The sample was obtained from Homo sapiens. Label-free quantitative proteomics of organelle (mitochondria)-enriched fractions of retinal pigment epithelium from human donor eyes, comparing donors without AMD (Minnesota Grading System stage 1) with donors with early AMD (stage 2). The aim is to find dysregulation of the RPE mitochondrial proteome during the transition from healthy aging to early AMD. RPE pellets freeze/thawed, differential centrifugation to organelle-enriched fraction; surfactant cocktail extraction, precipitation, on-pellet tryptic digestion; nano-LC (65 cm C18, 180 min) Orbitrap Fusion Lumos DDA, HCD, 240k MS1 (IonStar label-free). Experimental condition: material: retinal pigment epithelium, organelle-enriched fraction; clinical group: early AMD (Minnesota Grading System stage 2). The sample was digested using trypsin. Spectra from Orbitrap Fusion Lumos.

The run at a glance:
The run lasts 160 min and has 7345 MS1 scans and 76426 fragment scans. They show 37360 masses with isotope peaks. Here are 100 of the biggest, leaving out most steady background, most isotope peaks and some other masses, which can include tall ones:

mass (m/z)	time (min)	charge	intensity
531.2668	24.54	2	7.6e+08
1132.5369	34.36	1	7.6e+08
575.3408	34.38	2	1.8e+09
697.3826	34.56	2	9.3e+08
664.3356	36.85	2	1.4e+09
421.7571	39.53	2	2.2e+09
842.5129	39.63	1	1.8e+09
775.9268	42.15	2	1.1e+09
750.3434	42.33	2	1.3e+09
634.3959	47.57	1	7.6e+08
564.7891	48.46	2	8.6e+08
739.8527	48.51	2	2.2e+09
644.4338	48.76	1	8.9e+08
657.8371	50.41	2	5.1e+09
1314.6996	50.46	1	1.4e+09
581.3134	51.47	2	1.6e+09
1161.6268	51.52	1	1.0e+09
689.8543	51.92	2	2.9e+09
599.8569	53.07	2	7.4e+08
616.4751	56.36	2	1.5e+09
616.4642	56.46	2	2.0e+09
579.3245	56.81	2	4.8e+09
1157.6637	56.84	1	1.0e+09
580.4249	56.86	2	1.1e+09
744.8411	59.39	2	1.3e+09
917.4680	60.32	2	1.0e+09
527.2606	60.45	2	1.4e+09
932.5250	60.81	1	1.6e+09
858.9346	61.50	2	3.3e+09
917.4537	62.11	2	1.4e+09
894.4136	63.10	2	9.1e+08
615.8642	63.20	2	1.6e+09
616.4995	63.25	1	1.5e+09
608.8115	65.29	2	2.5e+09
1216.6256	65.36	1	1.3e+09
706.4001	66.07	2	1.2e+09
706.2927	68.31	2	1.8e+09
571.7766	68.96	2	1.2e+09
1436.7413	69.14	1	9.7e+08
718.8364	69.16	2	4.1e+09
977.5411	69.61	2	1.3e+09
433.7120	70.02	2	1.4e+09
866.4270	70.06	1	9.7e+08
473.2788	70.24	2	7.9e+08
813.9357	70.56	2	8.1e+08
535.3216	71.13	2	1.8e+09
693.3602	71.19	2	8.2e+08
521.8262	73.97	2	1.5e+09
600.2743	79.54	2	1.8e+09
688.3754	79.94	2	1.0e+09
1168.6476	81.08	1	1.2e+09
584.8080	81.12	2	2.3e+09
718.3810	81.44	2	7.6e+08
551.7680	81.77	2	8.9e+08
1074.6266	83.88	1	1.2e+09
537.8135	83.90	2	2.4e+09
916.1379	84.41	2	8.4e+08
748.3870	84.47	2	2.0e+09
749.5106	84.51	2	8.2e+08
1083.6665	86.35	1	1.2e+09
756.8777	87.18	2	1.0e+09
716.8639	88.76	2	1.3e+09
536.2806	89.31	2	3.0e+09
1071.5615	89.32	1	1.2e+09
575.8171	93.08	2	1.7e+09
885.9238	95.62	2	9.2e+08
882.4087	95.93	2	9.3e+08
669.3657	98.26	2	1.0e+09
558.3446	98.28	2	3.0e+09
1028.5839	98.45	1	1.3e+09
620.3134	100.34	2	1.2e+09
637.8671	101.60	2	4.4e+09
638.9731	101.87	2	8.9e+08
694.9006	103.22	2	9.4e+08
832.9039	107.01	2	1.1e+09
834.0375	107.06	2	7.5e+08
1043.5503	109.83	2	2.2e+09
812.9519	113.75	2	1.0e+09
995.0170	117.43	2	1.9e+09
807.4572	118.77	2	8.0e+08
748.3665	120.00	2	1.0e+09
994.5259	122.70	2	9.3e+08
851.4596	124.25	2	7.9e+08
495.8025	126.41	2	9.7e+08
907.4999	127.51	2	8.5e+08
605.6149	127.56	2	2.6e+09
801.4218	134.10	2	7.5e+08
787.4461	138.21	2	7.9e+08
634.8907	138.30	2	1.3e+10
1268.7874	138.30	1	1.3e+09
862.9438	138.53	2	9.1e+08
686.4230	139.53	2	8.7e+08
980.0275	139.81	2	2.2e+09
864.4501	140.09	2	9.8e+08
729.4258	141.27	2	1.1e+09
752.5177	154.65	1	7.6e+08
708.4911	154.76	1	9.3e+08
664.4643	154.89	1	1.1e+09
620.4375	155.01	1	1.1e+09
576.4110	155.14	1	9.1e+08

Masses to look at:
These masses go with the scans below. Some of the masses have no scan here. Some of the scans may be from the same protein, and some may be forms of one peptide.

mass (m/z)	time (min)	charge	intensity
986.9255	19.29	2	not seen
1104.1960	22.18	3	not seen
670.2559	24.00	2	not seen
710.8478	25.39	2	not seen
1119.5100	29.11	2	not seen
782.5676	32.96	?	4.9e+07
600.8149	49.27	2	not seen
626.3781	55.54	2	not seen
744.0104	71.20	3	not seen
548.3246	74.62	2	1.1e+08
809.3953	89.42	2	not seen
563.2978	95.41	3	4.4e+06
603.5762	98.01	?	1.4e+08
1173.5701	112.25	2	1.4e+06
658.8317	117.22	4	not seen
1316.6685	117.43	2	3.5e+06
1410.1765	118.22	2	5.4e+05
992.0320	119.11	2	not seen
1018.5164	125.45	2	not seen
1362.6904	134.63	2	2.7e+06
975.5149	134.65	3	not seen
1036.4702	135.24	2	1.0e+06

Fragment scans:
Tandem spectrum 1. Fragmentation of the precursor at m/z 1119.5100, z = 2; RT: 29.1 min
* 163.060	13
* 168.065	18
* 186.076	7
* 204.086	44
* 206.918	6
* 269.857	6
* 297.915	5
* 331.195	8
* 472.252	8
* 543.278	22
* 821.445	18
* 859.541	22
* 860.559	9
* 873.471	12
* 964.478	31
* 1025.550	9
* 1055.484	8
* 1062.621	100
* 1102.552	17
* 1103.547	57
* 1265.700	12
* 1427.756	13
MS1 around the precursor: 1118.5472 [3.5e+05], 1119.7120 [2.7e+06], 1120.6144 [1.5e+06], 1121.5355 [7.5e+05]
Sequence: DPWEPPREGREESEAEAPR as its M+1 isotope (confidence 60%)
Protein: Nestin (NES, P48681), if the peptide is right
Peak identities: {"y4": 472.252, "y5": 543.278}

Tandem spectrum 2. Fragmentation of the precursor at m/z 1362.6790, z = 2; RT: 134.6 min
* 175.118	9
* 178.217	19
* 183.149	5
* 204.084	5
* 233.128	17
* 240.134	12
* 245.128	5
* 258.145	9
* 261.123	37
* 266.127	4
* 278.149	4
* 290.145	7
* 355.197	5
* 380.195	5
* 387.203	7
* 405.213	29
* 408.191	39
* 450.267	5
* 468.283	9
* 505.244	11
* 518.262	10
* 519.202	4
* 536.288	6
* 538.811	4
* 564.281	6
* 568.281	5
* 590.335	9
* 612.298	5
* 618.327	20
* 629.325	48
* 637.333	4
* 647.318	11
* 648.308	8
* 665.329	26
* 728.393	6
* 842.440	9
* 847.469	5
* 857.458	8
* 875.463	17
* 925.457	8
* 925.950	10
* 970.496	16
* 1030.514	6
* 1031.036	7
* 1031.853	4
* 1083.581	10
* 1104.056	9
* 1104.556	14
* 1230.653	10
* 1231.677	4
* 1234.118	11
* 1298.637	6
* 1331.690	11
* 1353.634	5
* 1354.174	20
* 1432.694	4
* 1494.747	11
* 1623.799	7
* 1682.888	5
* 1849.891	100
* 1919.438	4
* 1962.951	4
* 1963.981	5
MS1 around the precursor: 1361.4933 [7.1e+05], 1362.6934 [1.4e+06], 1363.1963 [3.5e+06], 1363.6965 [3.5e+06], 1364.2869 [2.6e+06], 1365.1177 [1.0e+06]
Sequence: EKPYFPIPEEYTFIQNVPLEDR (confidence 99%)
Protein: Heterogeneous nuclear ribonucleoprotein U (HNRNPU, Q00839)
Peak identities: {"y1": 175.118, "y2": 290.145, "y5": 629.325, "y6": 728.393, "y7": 842.440, "y8": 970.496, "y9": 1083.581, "y10": 1230.653, "y11": 1331.690, "y12": 1494.747, "y13": 1623.799, "y15": 1849.891, "y15^2": 925.457, "y17^2": 1030.514, "y18^2": 1104.056, "y20^2": 1234.118, "b2": 258.145, "b3": 355.197, "b4": 518.262, "b5": 665.329, "b7": 875.463, "y5-17": 612.298, "b2-18": 240.134, "b5-18": 647.318, "b5-17": 648.308, "b7-18": 857.458, "a5": 637.333, "a7": 847.469, "precursor-17^2": 1354.174, "internal-PY-28": 233.128, "internal-FP": 245.128, "internal-PY": 261.123, "internal-PYF": 408.191, "internal-PYFP": 505.244, "internal-KPYF": 536.288, "internal-PYFPI": 618.327, "y15^2 M+1": 925.950, "y18^2 M+1": 1104.556}

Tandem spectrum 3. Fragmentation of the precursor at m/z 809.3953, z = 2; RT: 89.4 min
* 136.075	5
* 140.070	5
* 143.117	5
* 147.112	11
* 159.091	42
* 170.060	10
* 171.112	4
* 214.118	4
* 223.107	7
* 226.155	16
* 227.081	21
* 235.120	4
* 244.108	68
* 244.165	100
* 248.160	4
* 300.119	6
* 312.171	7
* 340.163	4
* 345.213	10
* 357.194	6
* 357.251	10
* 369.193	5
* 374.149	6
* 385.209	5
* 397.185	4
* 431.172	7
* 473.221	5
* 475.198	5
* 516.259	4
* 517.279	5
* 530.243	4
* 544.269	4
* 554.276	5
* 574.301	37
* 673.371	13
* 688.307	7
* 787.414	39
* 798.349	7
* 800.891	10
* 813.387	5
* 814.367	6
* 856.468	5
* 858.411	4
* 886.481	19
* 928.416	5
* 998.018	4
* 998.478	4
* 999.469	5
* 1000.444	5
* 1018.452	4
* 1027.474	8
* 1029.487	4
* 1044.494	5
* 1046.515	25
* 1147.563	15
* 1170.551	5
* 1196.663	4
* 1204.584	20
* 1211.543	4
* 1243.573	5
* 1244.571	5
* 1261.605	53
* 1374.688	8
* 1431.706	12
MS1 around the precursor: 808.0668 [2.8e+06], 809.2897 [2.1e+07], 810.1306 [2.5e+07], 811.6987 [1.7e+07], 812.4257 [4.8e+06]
Sequence: WGLGGTC[Carbamidomethyl]VNVGC[Carbamidomethyl]IPK (confidence 99%)
Protein: Thioredoxin reductase 1, cytoplasmic (TXNRD1, Q16881) (or a close relative)
Peak identities: {"y1": 147.112, "y2": 244.165, "y3": 357.251, "y4": 517.279, "y5": 574.301, "y6": 673.371, "y7": 787.414, "y8": 886.481, "y9": 1046.515, "y10": 1147.563, "y11": 1204.584, "y12": 1261.605, "y13": 1374.688, "y14": 1431.706, "b2": 244.108, "b3": 357.194, "b10": 1044.494, "y2-18": 226.155, "y9-17": 1029.487, "y12-17": 1244.571, "b6-18": 554.276, "b10-17": 1027.474, "precursor-17^2": 800.891, "internal-GL-28": 143.117, "internal-GL": 171.112, "internal-VN": 214.118, "internal-C[Carbamidomethyl]VN": 374.149, "internal-NVGC[Carbamidomethyl]": 431.172, "internal-C[Carbamidomethyl]VNV": 473.221, "internal-TC[Carbamidomethyl]VN": 475.198, "immonium W": 159.091}

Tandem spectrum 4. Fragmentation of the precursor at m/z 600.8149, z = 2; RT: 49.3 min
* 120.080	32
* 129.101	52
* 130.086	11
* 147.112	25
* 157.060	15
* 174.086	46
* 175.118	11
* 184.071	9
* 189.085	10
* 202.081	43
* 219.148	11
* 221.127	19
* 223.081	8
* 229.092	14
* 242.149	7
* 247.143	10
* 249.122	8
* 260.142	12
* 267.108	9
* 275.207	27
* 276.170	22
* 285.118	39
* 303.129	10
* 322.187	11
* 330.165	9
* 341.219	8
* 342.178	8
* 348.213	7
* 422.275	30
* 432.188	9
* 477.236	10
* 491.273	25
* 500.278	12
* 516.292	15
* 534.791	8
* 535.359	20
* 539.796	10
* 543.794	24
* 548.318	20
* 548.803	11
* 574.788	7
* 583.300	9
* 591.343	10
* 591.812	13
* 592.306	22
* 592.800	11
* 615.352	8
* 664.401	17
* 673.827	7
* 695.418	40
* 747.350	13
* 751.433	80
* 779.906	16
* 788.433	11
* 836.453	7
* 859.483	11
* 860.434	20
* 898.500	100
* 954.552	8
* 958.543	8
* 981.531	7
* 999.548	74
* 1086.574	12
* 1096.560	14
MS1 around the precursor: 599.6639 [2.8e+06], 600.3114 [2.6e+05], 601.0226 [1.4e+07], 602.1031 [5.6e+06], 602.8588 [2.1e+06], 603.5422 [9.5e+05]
Sequence: NSTFSEIFKK (confidence 99%)
Protein: Transketolase (TKT, P29401)
Peak identities: {"y1": 147.112, "y2": 275.207, "y3": 422.275, "y4": 535.359, "y5": 664.401, "y6": 751.433, "y7": 898.500, "y8": 999.548, "y8^2": 500.278, "y9": 1086.574, "y9^2": 543.794, "b2": 202.081, "b3": 303.129, "y1-18": 129.101, "y1-17": 130.086, "y8-18": 981.531, "y8-18^2": 491.273, "y9-18^2": 534.791, "b2-18": 184.071, "b3-18": 285.118, "b4-18": 432.188, "a2": 174.086, "precursor-18^2": 591.812, "precursor-17^2": 592.306, "internal-ST": 189.085, "internal-TF-28": 221.127, "internal-TF": 249.122, "internal-FK": 276.170, "internal-SEI": 330.165, "internal-FSEI": 477.236, "immonium F": 120.080}

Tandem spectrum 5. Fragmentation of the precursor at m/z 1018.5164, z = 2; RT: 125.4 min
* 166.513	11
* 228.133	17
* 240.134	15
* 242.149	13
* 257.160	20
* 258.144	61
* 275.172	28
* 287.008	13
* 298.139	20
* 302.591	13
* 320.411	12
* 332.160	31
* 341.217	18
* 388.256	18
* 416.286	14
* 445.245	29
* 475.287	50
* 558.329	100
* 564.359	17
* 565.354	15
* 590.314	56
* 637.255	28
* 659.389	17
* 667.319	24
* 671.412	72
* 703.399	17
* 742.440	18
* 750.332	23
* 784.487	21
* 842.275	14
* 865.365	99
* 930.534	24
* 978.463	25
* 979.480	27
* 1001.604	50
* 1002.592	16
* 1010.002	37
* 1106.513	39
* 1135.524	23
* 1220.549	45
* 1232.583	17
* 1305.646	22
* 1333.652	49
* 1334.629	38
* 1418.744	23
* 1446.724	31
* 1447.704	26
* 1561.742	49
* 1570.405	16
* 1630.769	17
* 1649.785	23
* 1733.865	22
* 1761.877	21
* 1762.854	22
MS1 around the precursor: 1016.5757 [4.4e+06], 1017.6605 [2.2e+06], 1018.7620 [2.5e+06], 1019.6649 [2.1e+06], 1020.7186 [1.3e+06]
Sequence: SYRDDIDLQNLIDSLQK (confidence 99%)
Protein: Tetraspanin-14 (TSPAN14, Q8NG11)
Peak identities: {"y2": 275.172, "y3": 388.256, "y4": 475.287, "y5": 590.314, "y6": 703.399, "y8": 930.534, "b5": 637.255, "b6": 750.332, "b7": 865.365, "b8": 978.463, "b9": 1106.513, "b10": 1220.549, "b11": 1333.652, "b11^2": 667.319, "b12": 1446.724, "b13": 1561.742, "b15": 1761.877, "y2-18": 257.160, "y2-17": 258.144, "b14-18": 1630.769, "a11": 1305.646, "a15": 1733.865, "precursor-17^2": 1010.002, "internal-NL": 228.133, "internal-LQ": 242.149, "internal-NLI": 341.217}

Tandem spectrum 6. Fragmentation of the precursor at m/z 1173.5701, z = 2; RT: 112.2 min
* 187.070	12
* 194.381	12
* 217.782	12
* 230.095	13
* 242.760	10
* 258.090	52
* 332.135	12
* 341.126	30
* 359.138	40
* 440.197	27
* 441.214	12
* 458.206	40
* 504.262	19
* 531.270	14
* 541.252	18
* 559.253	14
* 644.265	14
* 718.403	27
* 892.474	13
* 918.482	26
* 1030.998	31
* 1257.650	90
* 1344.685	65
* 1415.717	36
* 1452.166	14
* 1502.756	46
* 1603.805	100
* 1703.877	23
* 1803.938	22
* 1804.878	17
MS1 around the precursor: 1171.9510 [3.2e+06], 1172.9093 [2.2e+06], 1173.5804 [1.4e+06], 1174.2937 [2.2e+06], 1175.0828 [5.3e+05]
Sequence: GEVPC[Carbamidomethyl]TVTSASPLEEATLS[Formyl]ELK (confidence 85%)
Protein: ATP synthase peripheral stalk subunit OSCP, mitochondrial (ATP5PO, P48047)
Peak identities: {"y4": 504.262, "y6": 718.403, "y8": 918.482, "y11": 1257.650, "y12": 1344.685, "y13": 1415.717, "y14": 1502.756, "y15": 1603.805, "y17": 1803.938, "y19^2": 1030.998, "b2": 187.070, "b6": 644.265, "internal-PC[Carbamidomethyl]-28": 230.095, "internal-PC[Carbamidomethyl]": 258.090, "internal-PC[Carbamidomethyl]T-18": 341.126, "internal-PC[Carbamidomethyl]T": 359.138, "internal-VPC[Carbamidomethyl]T": 458.206, "internal-PC[Carbamidomethyl]TVT": 559.253}

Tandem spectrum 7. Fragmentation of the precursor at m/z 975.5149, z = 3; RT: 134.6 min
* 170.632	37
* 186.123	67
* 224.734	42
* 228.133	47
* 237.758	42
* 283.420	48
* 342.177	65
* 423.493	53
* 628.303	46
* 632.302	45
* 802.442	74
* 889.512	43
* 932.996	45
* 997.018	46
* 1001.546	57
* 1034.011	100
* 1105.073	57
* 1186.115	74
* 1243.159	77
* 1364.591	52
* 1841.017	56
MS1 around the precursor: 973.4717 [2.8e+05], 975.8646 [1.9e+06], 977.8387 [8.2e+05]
Sequence: NVQVLYSEQSPLSHDLILNLTQDGIK (confidence 60%)
Protein: Phagosome assembly factor 1 (PHAF1, Q9BSU1), if the peptide is right
Peak identities: {"y9": 1001.546, "y21^2": 1186.115, "b3": 342.177, "a2": 186.123}

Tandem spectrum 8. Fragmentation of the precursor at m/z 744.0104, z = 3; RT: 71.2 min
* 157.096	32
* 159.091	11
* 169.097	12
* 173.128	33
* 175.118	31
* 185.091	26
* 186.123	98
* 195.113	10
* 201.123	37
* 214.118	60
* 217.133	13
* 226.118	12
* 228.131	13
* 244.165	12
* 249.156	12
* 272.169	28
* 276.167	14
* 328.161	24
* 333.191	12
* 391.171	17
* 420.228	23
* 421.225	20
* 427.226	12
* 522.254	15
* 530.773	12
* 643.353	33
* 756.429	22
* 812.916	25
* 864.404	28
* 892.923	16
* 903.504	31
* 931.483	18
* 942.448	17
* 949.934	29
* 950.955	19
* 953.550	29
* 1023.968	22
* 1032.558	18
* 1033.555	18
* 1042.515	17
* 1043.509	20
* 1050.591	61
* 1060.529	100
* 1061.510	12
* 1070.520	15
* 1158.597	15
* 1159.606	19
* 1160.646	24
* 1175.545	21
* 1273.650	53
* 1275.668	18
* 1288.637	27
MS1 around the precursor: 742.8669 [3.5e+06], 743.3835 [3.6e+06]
Sequence: SPFDC[Carbamidomethyl]SNFDKEFLNEKPR (confidence 99%)
Protein: Protein kinase C theta type (PRKCQ, Q04759)
Peak identities: {"y1": 175.118, "y2": 272.169, "y5": 643.353, "y6": 756.429, "y7": 903.504, "y8": 1032.558, "y9": 1160.646, "y10": 1275.668, "y15^2": 949.934, "b2": 185.091, "a2": 157.096, "y8 M+1": 1033.555}
Probably mixed in: NVNVQNFHISWK [z=2] - b2 214.118, b3 328.161, y2 333.191, b4 427.226, y7 931.483, y9 1158.597

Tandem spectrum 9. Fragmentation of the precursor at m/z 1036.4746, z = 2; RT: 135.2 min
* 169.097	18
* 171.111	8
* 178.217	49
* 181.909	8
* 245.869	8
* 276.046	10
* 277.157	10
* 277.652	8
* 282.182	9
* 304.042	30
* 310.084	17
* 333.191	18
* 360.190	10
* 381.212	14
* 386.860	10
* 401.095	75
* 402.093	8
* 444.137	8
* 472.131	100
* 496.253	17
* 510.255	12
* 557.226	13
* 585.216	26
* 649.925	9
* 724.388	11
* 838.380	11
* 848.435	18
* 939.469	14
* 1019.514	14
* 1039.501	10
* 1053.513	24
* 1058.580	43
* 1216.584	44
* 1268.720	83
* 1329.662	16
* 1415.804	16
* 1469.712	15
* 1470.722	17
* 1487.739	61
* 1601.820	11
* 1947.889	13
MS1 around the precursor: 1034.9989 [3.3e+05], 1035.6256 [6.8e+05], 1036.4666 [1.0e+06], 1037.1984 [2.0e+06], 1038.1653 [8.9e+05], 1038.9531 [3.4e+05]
Sequence: C[Pyro-carbamidomethyl]C[Carbamidomethyl]PAIGTLYNTNTLESFK (confidence 90%)
Protein: Ubiquitin-like modifier-activating enzyme ATG7 (ATG7, O95352)
Peak identities: {"y3": 381.212, "y4": 510.255, "y6": 724.388, "y8": 939.469, "y9": 1053.513, "y10": 1216.584, "y11": 1329.662, "y13": 1487.739, "b2": 304.042, "b3": 401.095, "b4": 472.131, "b5": 585.216, "y2-17": 277.157, "y13-17": 1470.722, "a2": 276.046, "a4": 444.137, "internal-PA": 169.097, "internal-PAI": 282.182}

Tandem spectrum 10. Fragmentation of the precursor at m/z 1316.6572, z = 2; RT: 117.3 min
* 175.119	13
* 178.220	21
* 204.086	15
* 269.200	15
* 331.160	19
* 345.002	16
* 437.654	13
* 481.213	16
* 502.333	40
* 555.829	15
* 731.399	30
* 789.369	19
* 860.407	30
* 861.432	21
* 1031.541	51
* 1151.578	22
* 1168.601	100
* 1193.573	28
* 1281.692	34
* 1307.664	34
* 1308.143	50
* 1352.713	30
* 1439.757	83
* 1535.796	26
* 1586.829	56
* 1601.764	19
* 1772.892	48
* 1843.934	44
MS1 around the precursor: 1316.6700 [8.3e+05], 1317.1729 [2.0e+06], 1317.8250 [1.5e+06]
Sequence: SKDSATAQAWFSAIHSNVNDLLTR (confidence 99%)
Protein: Beta-1-syntrophin (SNTB1, Q13884)
Peak identities: {"y1": 175.119, "y4": 502.333, "y6": 731.399, "y9": 1031.541, "y10": 1168.601, "y11": 1281.692, "y12": 1352.713, "y13": 1439.757, "y14": 1586.829, "y15": 1772.892, "y16": 1843.934, "y21^2": 1151.578, "b3": 331.160, "b8": 789.369, "b9": 860.407, "b15": 1601.764, "precursor-18^2": 1307.664, "precursor-17^2": 1308.143}

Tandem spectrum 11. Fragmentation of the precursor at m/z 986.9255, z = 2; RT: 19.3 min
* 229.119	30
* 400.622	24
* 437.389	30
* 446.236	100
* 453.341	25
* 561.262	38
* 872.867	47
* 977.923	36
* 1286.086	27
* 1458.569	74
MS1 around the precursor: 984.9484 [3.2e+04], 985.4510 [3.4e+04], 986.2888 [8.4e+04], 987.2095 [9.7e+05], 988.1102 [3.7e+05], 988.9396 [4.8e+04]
Sequence: IDASKNEEDEGHSN[Deamidated]SSPR (confidence 55%)
Protein: Heterogeneous nuclear ribonucleoprotein D0 (HNRNPD, Q14103), if the peptide is right
Peak identities: {"y4": 446.236, "y5": 561.262, "y13": 1458.569, "y16^2": 872.867, "b2": 229.119, "precursor-18^2": 977.923}

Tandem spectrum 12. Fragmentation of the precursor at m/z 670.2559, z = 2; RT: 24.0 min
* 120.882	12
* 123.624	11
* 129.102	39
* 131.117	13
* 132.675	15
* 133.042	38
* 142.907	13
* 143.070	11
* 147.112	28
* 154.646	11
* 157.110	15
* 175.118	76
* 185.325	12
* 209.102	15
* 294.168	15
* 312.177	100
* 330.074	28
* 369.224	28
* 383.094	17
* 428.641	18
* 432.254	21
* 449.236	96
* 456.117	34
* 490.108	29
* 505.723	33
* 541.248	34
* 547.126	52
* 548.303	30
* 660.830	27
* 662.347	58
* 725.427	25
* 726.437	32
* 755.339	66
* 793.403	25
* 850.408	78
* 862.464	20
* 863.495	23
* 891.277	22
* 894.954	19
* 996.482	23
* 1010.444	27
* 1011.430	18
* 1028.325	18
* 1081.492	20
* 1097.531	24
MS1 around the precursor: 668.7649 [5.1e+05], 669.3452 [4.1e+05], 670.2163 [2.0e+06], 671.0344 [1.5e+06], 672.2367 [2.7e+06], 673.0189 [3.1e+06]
Sequence: C[Pyro-carbamidomethyl]DAC[Carbamidomethyl]GMNVHHR (confidence 75%)
Protein: Protein kinase C theta type (PRKCQ, Q04759), if the peptide is right
Peak identities: {"y1": 175.118, "y2": 312.177, "y3": 449.236, "y4": 548.303, "y5": 662.347, "y7": 850.408, "y8": 1010.444, "y8^2": 505.723, "b3": 330.074, "b4": 490.108, "b5": 547.126, "b8": 891.277, "y2-18": 294.168, "immonium C(cam)": 133.042}

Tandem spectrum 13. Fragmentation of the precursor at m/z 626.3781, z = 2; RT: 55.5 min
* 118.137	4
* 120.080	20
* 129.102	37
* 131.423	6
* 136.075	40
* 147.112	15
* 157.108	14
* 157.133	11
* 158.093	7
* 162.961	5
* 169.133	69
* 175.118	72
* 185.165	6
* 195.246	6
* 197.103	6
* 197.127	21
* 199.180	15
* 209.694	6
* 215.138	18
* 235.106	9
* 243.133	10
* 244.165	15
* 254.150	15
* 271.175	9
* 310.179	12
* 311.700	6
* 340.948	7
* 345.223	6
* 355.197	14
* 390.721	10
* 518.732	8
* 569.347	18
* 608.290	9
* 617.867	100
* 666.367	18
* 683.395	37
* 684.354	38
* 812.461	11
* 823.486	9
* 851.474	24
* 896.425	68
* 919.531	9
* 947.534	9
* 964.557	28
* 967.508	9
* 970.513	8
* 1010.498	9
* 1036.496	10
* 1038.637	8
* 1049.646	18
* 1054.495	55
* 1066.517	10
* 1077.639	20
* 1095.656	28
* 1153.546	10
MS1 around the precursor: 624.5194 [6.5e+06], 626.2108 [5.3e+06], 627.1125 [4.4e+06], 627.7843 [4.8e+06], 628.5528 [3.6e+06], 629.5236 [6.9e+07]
Sequence: RGLIENPALLR (confidence 99%)
Protein: NADH dehydrogenase [ubiquinone] 1 beta subcomplex subunit 4 (NDUFB4, O95168)
Peak identities: {"y1": 175.118, "y7": 812.461, "y9": 1038.637, "y10": 1095.656, "b5": 569.347, "b6": 683.395, "b7^2": 390.721, "b8": 851.474, "b9": 964.557, "b10": 1077.639, "y1-18": 157.108, "y1-17": 158.093, "y2-17": 271.175, "b2-17": 197.103, "b6-17": 666.367, "b9-17": 947.534, "a10": 1049.646, "precursor-17^2": 617.867}

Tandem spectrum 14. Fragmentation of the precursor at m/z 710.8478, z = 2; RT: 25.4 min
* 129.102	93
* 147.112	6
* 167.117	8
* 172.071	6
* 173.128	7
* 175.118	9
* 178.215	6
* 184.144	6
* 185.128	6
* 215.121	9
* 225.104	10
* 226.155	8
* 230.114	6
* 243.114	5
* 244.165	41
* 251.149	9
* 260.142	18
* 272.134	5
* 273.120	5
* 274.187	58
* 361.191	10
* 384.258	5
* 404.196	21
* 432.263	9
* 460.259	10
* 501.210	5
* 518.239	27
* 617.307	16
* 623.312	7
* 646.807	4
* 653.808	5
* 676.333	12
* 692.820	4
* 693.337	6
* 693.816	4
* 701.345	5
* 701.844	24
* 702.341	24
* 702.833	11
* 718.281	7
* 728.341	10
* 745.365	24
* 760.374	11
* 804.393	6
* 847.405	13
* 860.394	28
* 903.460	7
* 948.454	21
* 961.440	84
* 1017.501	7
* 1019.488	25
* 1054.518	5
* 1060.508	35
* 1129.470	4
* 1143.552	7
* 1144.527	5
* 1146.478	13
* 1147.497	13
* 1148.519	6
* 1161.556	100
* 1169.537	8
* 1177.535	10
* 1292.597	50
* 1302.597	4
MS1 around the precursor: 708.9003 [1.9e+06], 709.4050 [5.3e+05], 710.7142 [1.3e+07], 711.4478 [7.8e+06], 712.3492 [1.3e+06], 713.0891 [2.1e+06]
Sequence: KMTVTDQVNC[Carbamidomethyl]PK (confidence 99%)
Protein: Apolipoprotein D (APOD, P05090)
Peak identities: {"y1": 147.112, "y2": 244.165, "y3": 404.196, "y4": 518.239, "y5": 617.307, "y6": 745.365, "y7": 860.394, "y8": 961.440, "y9": 1060.508, "y10": 1161.556, "y11": 1292.597, "y11^2": 646.807, "b2": 260.142, "b3": 361.191, "b4": 460.259, "b6": 676.333, "b7": 804.393, "b8": 903.460, "b9": 1017.501, "b10": 1177.535, "y1-18": 129.102, "y2-18": 226.155, "y4-17": 501.210, "y6-17": 728.341, "y10-18": 1143.552, "y10-17": 1144.527, "b2-17": 243.114, "a4": 432.263, "precursor-18^2": 701.844, "precursor-17^2": 702.341}
Probably mixed in: GNTQATSHSFDVR [z=2] - b2 172.071, y1 175.118, b3 273.120, y2 274.187, y5 623.312, y6 760.374, y7 847.405, y8 948.454, y9 1019.488, b11 1146.478

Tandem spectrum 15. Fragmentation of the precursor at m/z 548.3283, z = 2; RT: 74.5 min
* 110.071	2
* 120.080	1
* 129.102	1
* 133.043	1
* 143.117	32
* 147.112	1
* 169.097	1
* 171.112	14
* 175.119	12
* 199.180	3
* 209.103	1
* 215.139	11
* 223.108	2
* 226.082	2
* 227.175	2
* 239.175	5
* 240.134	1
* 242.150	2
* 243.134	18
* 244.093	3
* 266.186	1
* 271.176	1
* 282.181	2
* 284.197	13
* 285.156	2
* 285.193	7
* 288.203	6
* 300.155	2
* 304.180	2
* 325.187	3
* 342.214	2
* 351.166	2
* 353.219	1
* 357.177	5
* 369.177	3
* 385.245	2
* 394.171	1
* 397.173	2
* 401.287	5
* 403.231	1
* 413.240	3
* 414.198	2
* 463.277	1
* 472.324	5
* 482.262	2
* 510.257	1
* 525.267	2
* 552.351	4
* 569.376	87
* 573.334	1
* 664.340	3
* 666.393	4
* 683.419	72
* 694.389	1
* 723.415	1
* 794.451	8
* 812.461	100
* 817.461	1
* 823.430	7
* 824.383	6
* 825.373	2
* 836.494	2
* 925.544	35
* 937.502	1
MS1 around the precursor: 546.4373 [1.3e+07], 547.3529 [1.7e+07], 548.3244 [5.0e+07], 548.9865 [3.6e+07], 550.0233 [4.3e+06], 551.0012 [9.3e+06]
Relative to scan 13, this peptide measures about 156.10 Da lighter. Shared peaks include that scan's y1 and y7. Shifted by that mass: that scan's b5 to 413.240 (b4 here).
Sequence: GLIENPALLR (confidence 99%)
Protein: NADH dehydrogenase [ubiquinone] 1 beta subcomplex subunit 4 (NDUFB4, O95168)
Peak identities: {"y1": 175.119, "y2": 288.203, "y3": 401.287, "y4": 472.324, "y5": 569.376, "y5^2": 285.193, "y6": 683.419, "y6^2": 342.214, "y7": 812.461, "y8": 925.544, "y8^2": 463.277, "b2": 171.112, "b3": 284.197, "b4": 413.240, "y2-17": 271.176, "y5-17": 552.351, "y6-17": 666.393, "y7-18": 794.451, "b3-18": 266.186, "b5-17": 510.257, "a2": 143.117, "a4": 385.245, "internal-PA": 169.097, "internal-LI-28": 199.180, "internal-IE-28": 215.139, "internal-EN-18": 226.082, "internal-LI": 227.175, "internal-IE": 243.134, "internal-EN": 244.093, "internal-PAL": 282.181, "internal-IEN": 357.177}

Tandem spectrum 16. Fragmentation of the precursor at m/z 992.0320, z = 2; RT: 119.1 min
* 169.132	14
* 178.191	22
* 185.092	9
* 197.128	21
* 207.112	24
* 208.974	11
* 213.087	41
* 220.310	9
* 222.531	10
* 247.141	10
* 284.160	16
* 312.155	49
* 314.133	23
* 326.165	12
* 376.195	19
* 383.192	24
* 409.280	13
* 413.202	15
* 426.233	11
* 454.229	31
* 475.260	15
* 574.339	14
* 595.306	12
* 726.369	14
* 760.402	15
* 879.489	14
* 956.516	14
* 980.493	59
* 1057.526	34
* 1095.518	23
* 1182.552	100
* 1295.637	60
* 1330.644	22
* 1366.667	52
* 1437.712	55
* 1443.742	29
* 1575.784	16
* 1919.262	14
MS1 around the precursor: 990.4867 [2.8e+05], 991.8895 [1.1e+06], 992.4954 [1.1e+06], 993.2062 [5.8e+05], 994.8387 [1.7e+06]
Sequence: VPVIMLSSVPDLHGYIDK (confidence 90%)
Protein: Guanine nucleotide exchange factor DBS (MCF2L, O15068)
Peak identities: {"y5": 595.306, "y9": 1057.526, "y13": 1443.742, "b2": 197.128, "b4": 409.280, "a2": 169.132}
Probably mixed in: AYPDVAALSDGYWVVSNR [z=2] - y3 376.195, y4 475.260, y6 760.402, y8 980.493, y9 1095.518, y10 1182.552, y11 1295.637, y12 1366.667, y13 1437.712

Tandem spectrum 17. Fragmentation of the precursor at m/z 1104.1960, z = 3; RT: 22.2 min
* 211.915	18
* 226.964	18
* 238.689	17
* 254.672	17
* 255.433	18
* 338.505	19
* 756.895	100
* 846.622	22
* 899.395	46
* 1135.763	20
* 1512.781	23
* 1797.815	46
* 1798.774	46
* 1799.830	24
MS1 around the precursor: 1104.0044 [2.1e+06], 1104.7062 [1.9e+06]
Sequence: unidentified

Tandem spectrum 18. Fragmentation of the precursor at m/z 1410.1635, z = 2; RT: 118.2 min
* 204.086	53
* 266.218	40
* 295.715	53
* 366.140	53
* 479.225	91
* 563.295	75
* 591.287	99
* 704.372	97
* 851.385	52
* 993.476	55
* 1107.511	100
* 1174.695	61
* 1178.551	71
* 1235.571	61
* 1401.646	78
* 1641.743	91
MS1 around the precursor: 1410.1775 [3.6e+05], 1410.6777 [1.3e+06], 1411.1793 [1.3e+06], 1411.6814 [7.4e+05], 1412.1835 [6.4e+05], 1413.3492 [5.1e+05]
Sequence: HT[Formyl]GPGILSMANAGPNTNGSQFFIC[Carbamidomethyl]TAK (confidence 20%); or [Formyl]-HTGPGILSMANAGPNTNGSQFFIC[Carbamidomethyl]TAK (confidence 10%)
The doubt is over which residue is modified.
Protein: Peptidyl-prolyl cis-trans isomerase A (PPIA, P62937), if the peptide is right
Peak identities for the leading candidate: {"y4": 479.225, "y15": 1641.743, "b6": 591.287, "b7": 704.372, "b10": 993.476, "b11": 1107.511, "b12": 1178.551, "b13": 1235.571, "b18-17^2": 851.385, "precursor-17^2": 1401.646}

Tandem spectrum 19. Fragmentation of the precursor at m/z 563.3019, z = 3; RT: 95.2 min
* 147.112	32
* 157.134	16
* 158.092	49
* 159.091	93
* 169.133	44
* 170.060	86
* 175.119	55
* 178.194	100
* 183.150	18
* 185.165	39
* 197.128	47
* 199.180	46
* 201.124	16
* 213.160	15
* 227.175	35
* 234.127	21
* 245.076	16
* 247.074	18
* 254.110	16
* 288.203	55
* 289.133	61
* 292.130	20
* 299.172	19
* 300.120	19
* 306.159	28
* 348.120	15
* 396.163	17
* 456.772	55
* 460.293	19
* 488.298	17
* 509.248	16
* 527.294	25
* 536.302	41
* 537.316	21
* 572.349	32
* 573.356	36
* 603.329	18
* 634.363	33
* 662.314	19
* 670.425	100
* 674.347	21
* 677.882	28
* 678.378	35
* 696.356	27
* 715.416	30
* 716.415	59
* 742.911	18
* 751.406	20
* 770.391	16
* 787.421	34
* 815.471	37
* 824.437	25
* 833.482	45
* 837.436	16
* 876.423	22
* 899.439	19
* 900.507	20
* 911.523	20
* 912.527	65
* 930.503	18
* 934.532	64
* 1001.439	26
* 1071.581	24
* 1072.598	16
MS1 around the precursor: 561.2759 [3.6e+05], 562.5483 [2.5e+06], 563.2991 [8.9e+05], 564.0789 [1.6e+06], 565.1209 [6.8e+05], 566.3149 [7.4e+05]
Sequence: WFSPVHTYPLLATR (confidence 99%)
Protein: Beta-1-syntrophin (SNTB1, Q13884)
Peak identities: {"y1": 175.119, "y4": 460.293, "y6": 670.425, "y7": 833.482, "y8": 934.532, "y9": 1071.581, "y9^2": 536.302, "y11^2": 634.363, "y12^2": 677.882, "y13^2": 751.406, "y1-17": 158.092, "y7-18": 815.471, "y9-18^2": 527.294, "y13-17^2": 742.911, "a2": 306.159, "immonium W": 159.091, "y12^2 M+1": 678.378}

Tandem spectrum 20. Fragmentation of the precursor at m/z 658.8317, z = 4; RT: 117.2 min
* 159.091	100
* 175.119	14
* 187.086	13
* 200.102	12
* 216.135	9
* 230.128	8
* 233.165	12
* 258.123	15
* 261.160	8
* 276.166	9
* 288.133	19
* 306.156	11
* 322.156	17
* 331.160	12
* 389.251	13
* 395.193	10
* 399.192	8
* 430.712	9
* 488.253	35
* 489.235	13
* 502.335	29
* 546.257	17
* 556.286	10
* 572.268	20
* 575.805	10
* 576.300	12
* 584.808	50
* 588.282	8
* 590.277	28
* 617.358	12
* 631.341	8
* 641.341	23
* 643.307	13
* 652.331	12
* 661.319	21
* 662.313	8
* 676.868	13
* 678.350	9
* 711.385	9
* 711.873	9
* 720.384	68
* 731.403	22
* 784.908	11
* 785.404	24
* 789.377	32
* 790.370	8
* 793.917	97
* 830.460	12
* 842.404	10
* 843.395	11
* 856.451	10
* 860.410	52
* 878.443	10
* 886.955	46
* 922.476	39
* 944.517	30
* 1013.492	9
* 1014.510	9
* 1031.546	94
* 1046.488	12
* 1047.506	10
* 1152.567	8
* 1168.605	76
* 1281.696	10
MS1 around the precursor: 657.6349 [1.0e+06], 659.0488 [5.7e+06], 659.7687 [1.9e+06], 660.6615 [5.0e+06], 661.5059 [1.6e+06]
The same neutral mass as scan 10, in a different charge state and at about the same time. The peaks in common include scan 10's b8, b9, y1, y4, y6, y9, y10 and y11.
Sequence: SKDSATAQAWFSAIHSNVNDLLTR (confidence 99%)
Protein: Beta-1-syntrophin (SNTB1, Q13884)
Peak identities: {"y1": 175.119, "y2": 276.166, "y3": 389.251, "y4": 502.335, "y5": 617.358, "y6": 731.403, "y8": 944.517, "y9": 1031.546, "y10": 1168.605, "y10^2": 584.808, "y11": 1281.696, "y12^2": 676.868, "y13^2": 720.384, "y14^2": 793.917, "y15^2": 886.955, "y16^2": 922.476, "b2": 216.135, "b3": 331.160, "b5": 489.235, "b6": 590.277, "b7": 661.319, "b8": 789.377, "b8^2": 395.193, "b9": 860.410, "b9^2": 430.712, "b10": 1046.488, "y9-17": 1014.510, "y10-18^2": 575.805, "y10-17^2": 576.300, "y13-18^2": 711.385, "y13-17^2": 711.873, "y14-18^2": 784.908, "y14-17^2": 785.404, "y15-17^2": 878.443, "b6-18": 572.268, "b7-18": 643.307, "b7-18^2": 322.156, "b9-18": 842.404, "b11-18^2": 588.282, "internal-AQ": 200.102, "internal-AW-28": 230.128, "internal-AW": 258.123, "immonium W": 159.091}

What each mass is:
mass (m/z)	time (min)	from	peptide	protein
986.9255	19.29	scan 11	IDASKNEEDEGHSN[Deamidated]SSPR (uncertain)	HNRNPD, if the peptide is right
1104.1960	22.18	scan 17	not assigned	-
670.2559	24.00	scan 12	C[Pyro-carbamidomethyl]DAC[Carbamidomethyl]GMNVHHR (uncertain)	PRKCQ, if the peptide is right
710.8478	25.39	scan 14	KMTVTDQVNC[Carbamidomethyl]PK	APOD
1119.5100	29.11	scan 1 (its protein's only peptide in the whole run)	DPWEPPREGREESEAEAPR as its M+1 isotope (uncertain)	NES, if the peptide is right (rests on one peptide)
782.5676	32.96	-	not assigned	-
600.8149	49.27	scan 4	NSTFSEIFKK	TKT
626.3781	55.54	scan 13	RGLIENPALLR	NDUFB4
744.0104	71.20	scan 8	SPFDC[Carbamidomethyl]SNFDKEFLNEKPR	PRKCQ
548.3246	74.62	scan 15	GLIENPALLR	NDUFB4
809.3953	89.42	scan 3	WGLGGTC[Carbamidomethyl]VNVGC[Carbamidomethyl]IPK	TXNRD1 (or a close relative)
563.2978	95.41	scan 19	WFSPVHTYPLLATR	SNTB1
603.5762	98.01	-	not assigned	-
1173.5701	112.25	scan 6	GEVPC[Carbamidomethyl]TVTSASPLEEATLS[Formyl]ELK	ATP5PO
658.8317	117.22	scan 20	SKDSATAQAWFSAIHSNVNDLLTR	SNTB1
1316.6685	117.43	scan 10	SKDSATAQAWFSAIHSNVNDLLTR	SNTB1
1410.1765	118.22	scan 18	HT[Formyl]GPGILSMANAGPNTNGSQFFIC[Carbamidomethyl]TAK (only a guess)	PPIA, if the peptide is right
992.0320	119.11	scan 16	VPVIMLSSVPDLHGYIDK	MCF2L
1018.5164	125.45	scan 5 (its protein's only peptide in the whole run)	SYRDDIDLQNLIDSLQK	TSPAN14 (rests on one peptide)
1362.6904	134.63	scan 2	EKPYFPIPEEYTFIQNVPLEDR	HNRNPU
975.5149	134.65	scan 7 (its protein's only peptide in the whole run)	NVQVLYSEQSPLSHDLILNLTQDGIK (uncertain)	PHAF1, if the peptide is right (rests on one peptide)
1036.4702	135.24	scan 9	C[Pyro-carbamidomethyl]C[Carbamidomethyl]PAIGTLYNTNTLESFK	ATG7

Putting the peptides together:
- Scans 10, 19 and 20: 2 peptides of Beta-1-syntrophin (SNTB1, Q13884). These scans cover residues 280-303 and 366-379 of its 538 residues.
- Scans 13 and 15: 2 peptides of NADH dehydrogenase [ubiquinone] 1 beta subcomplex subunit 4 (NDUFB4, O95168). These scans cover residues 57-67 of its 129 residues.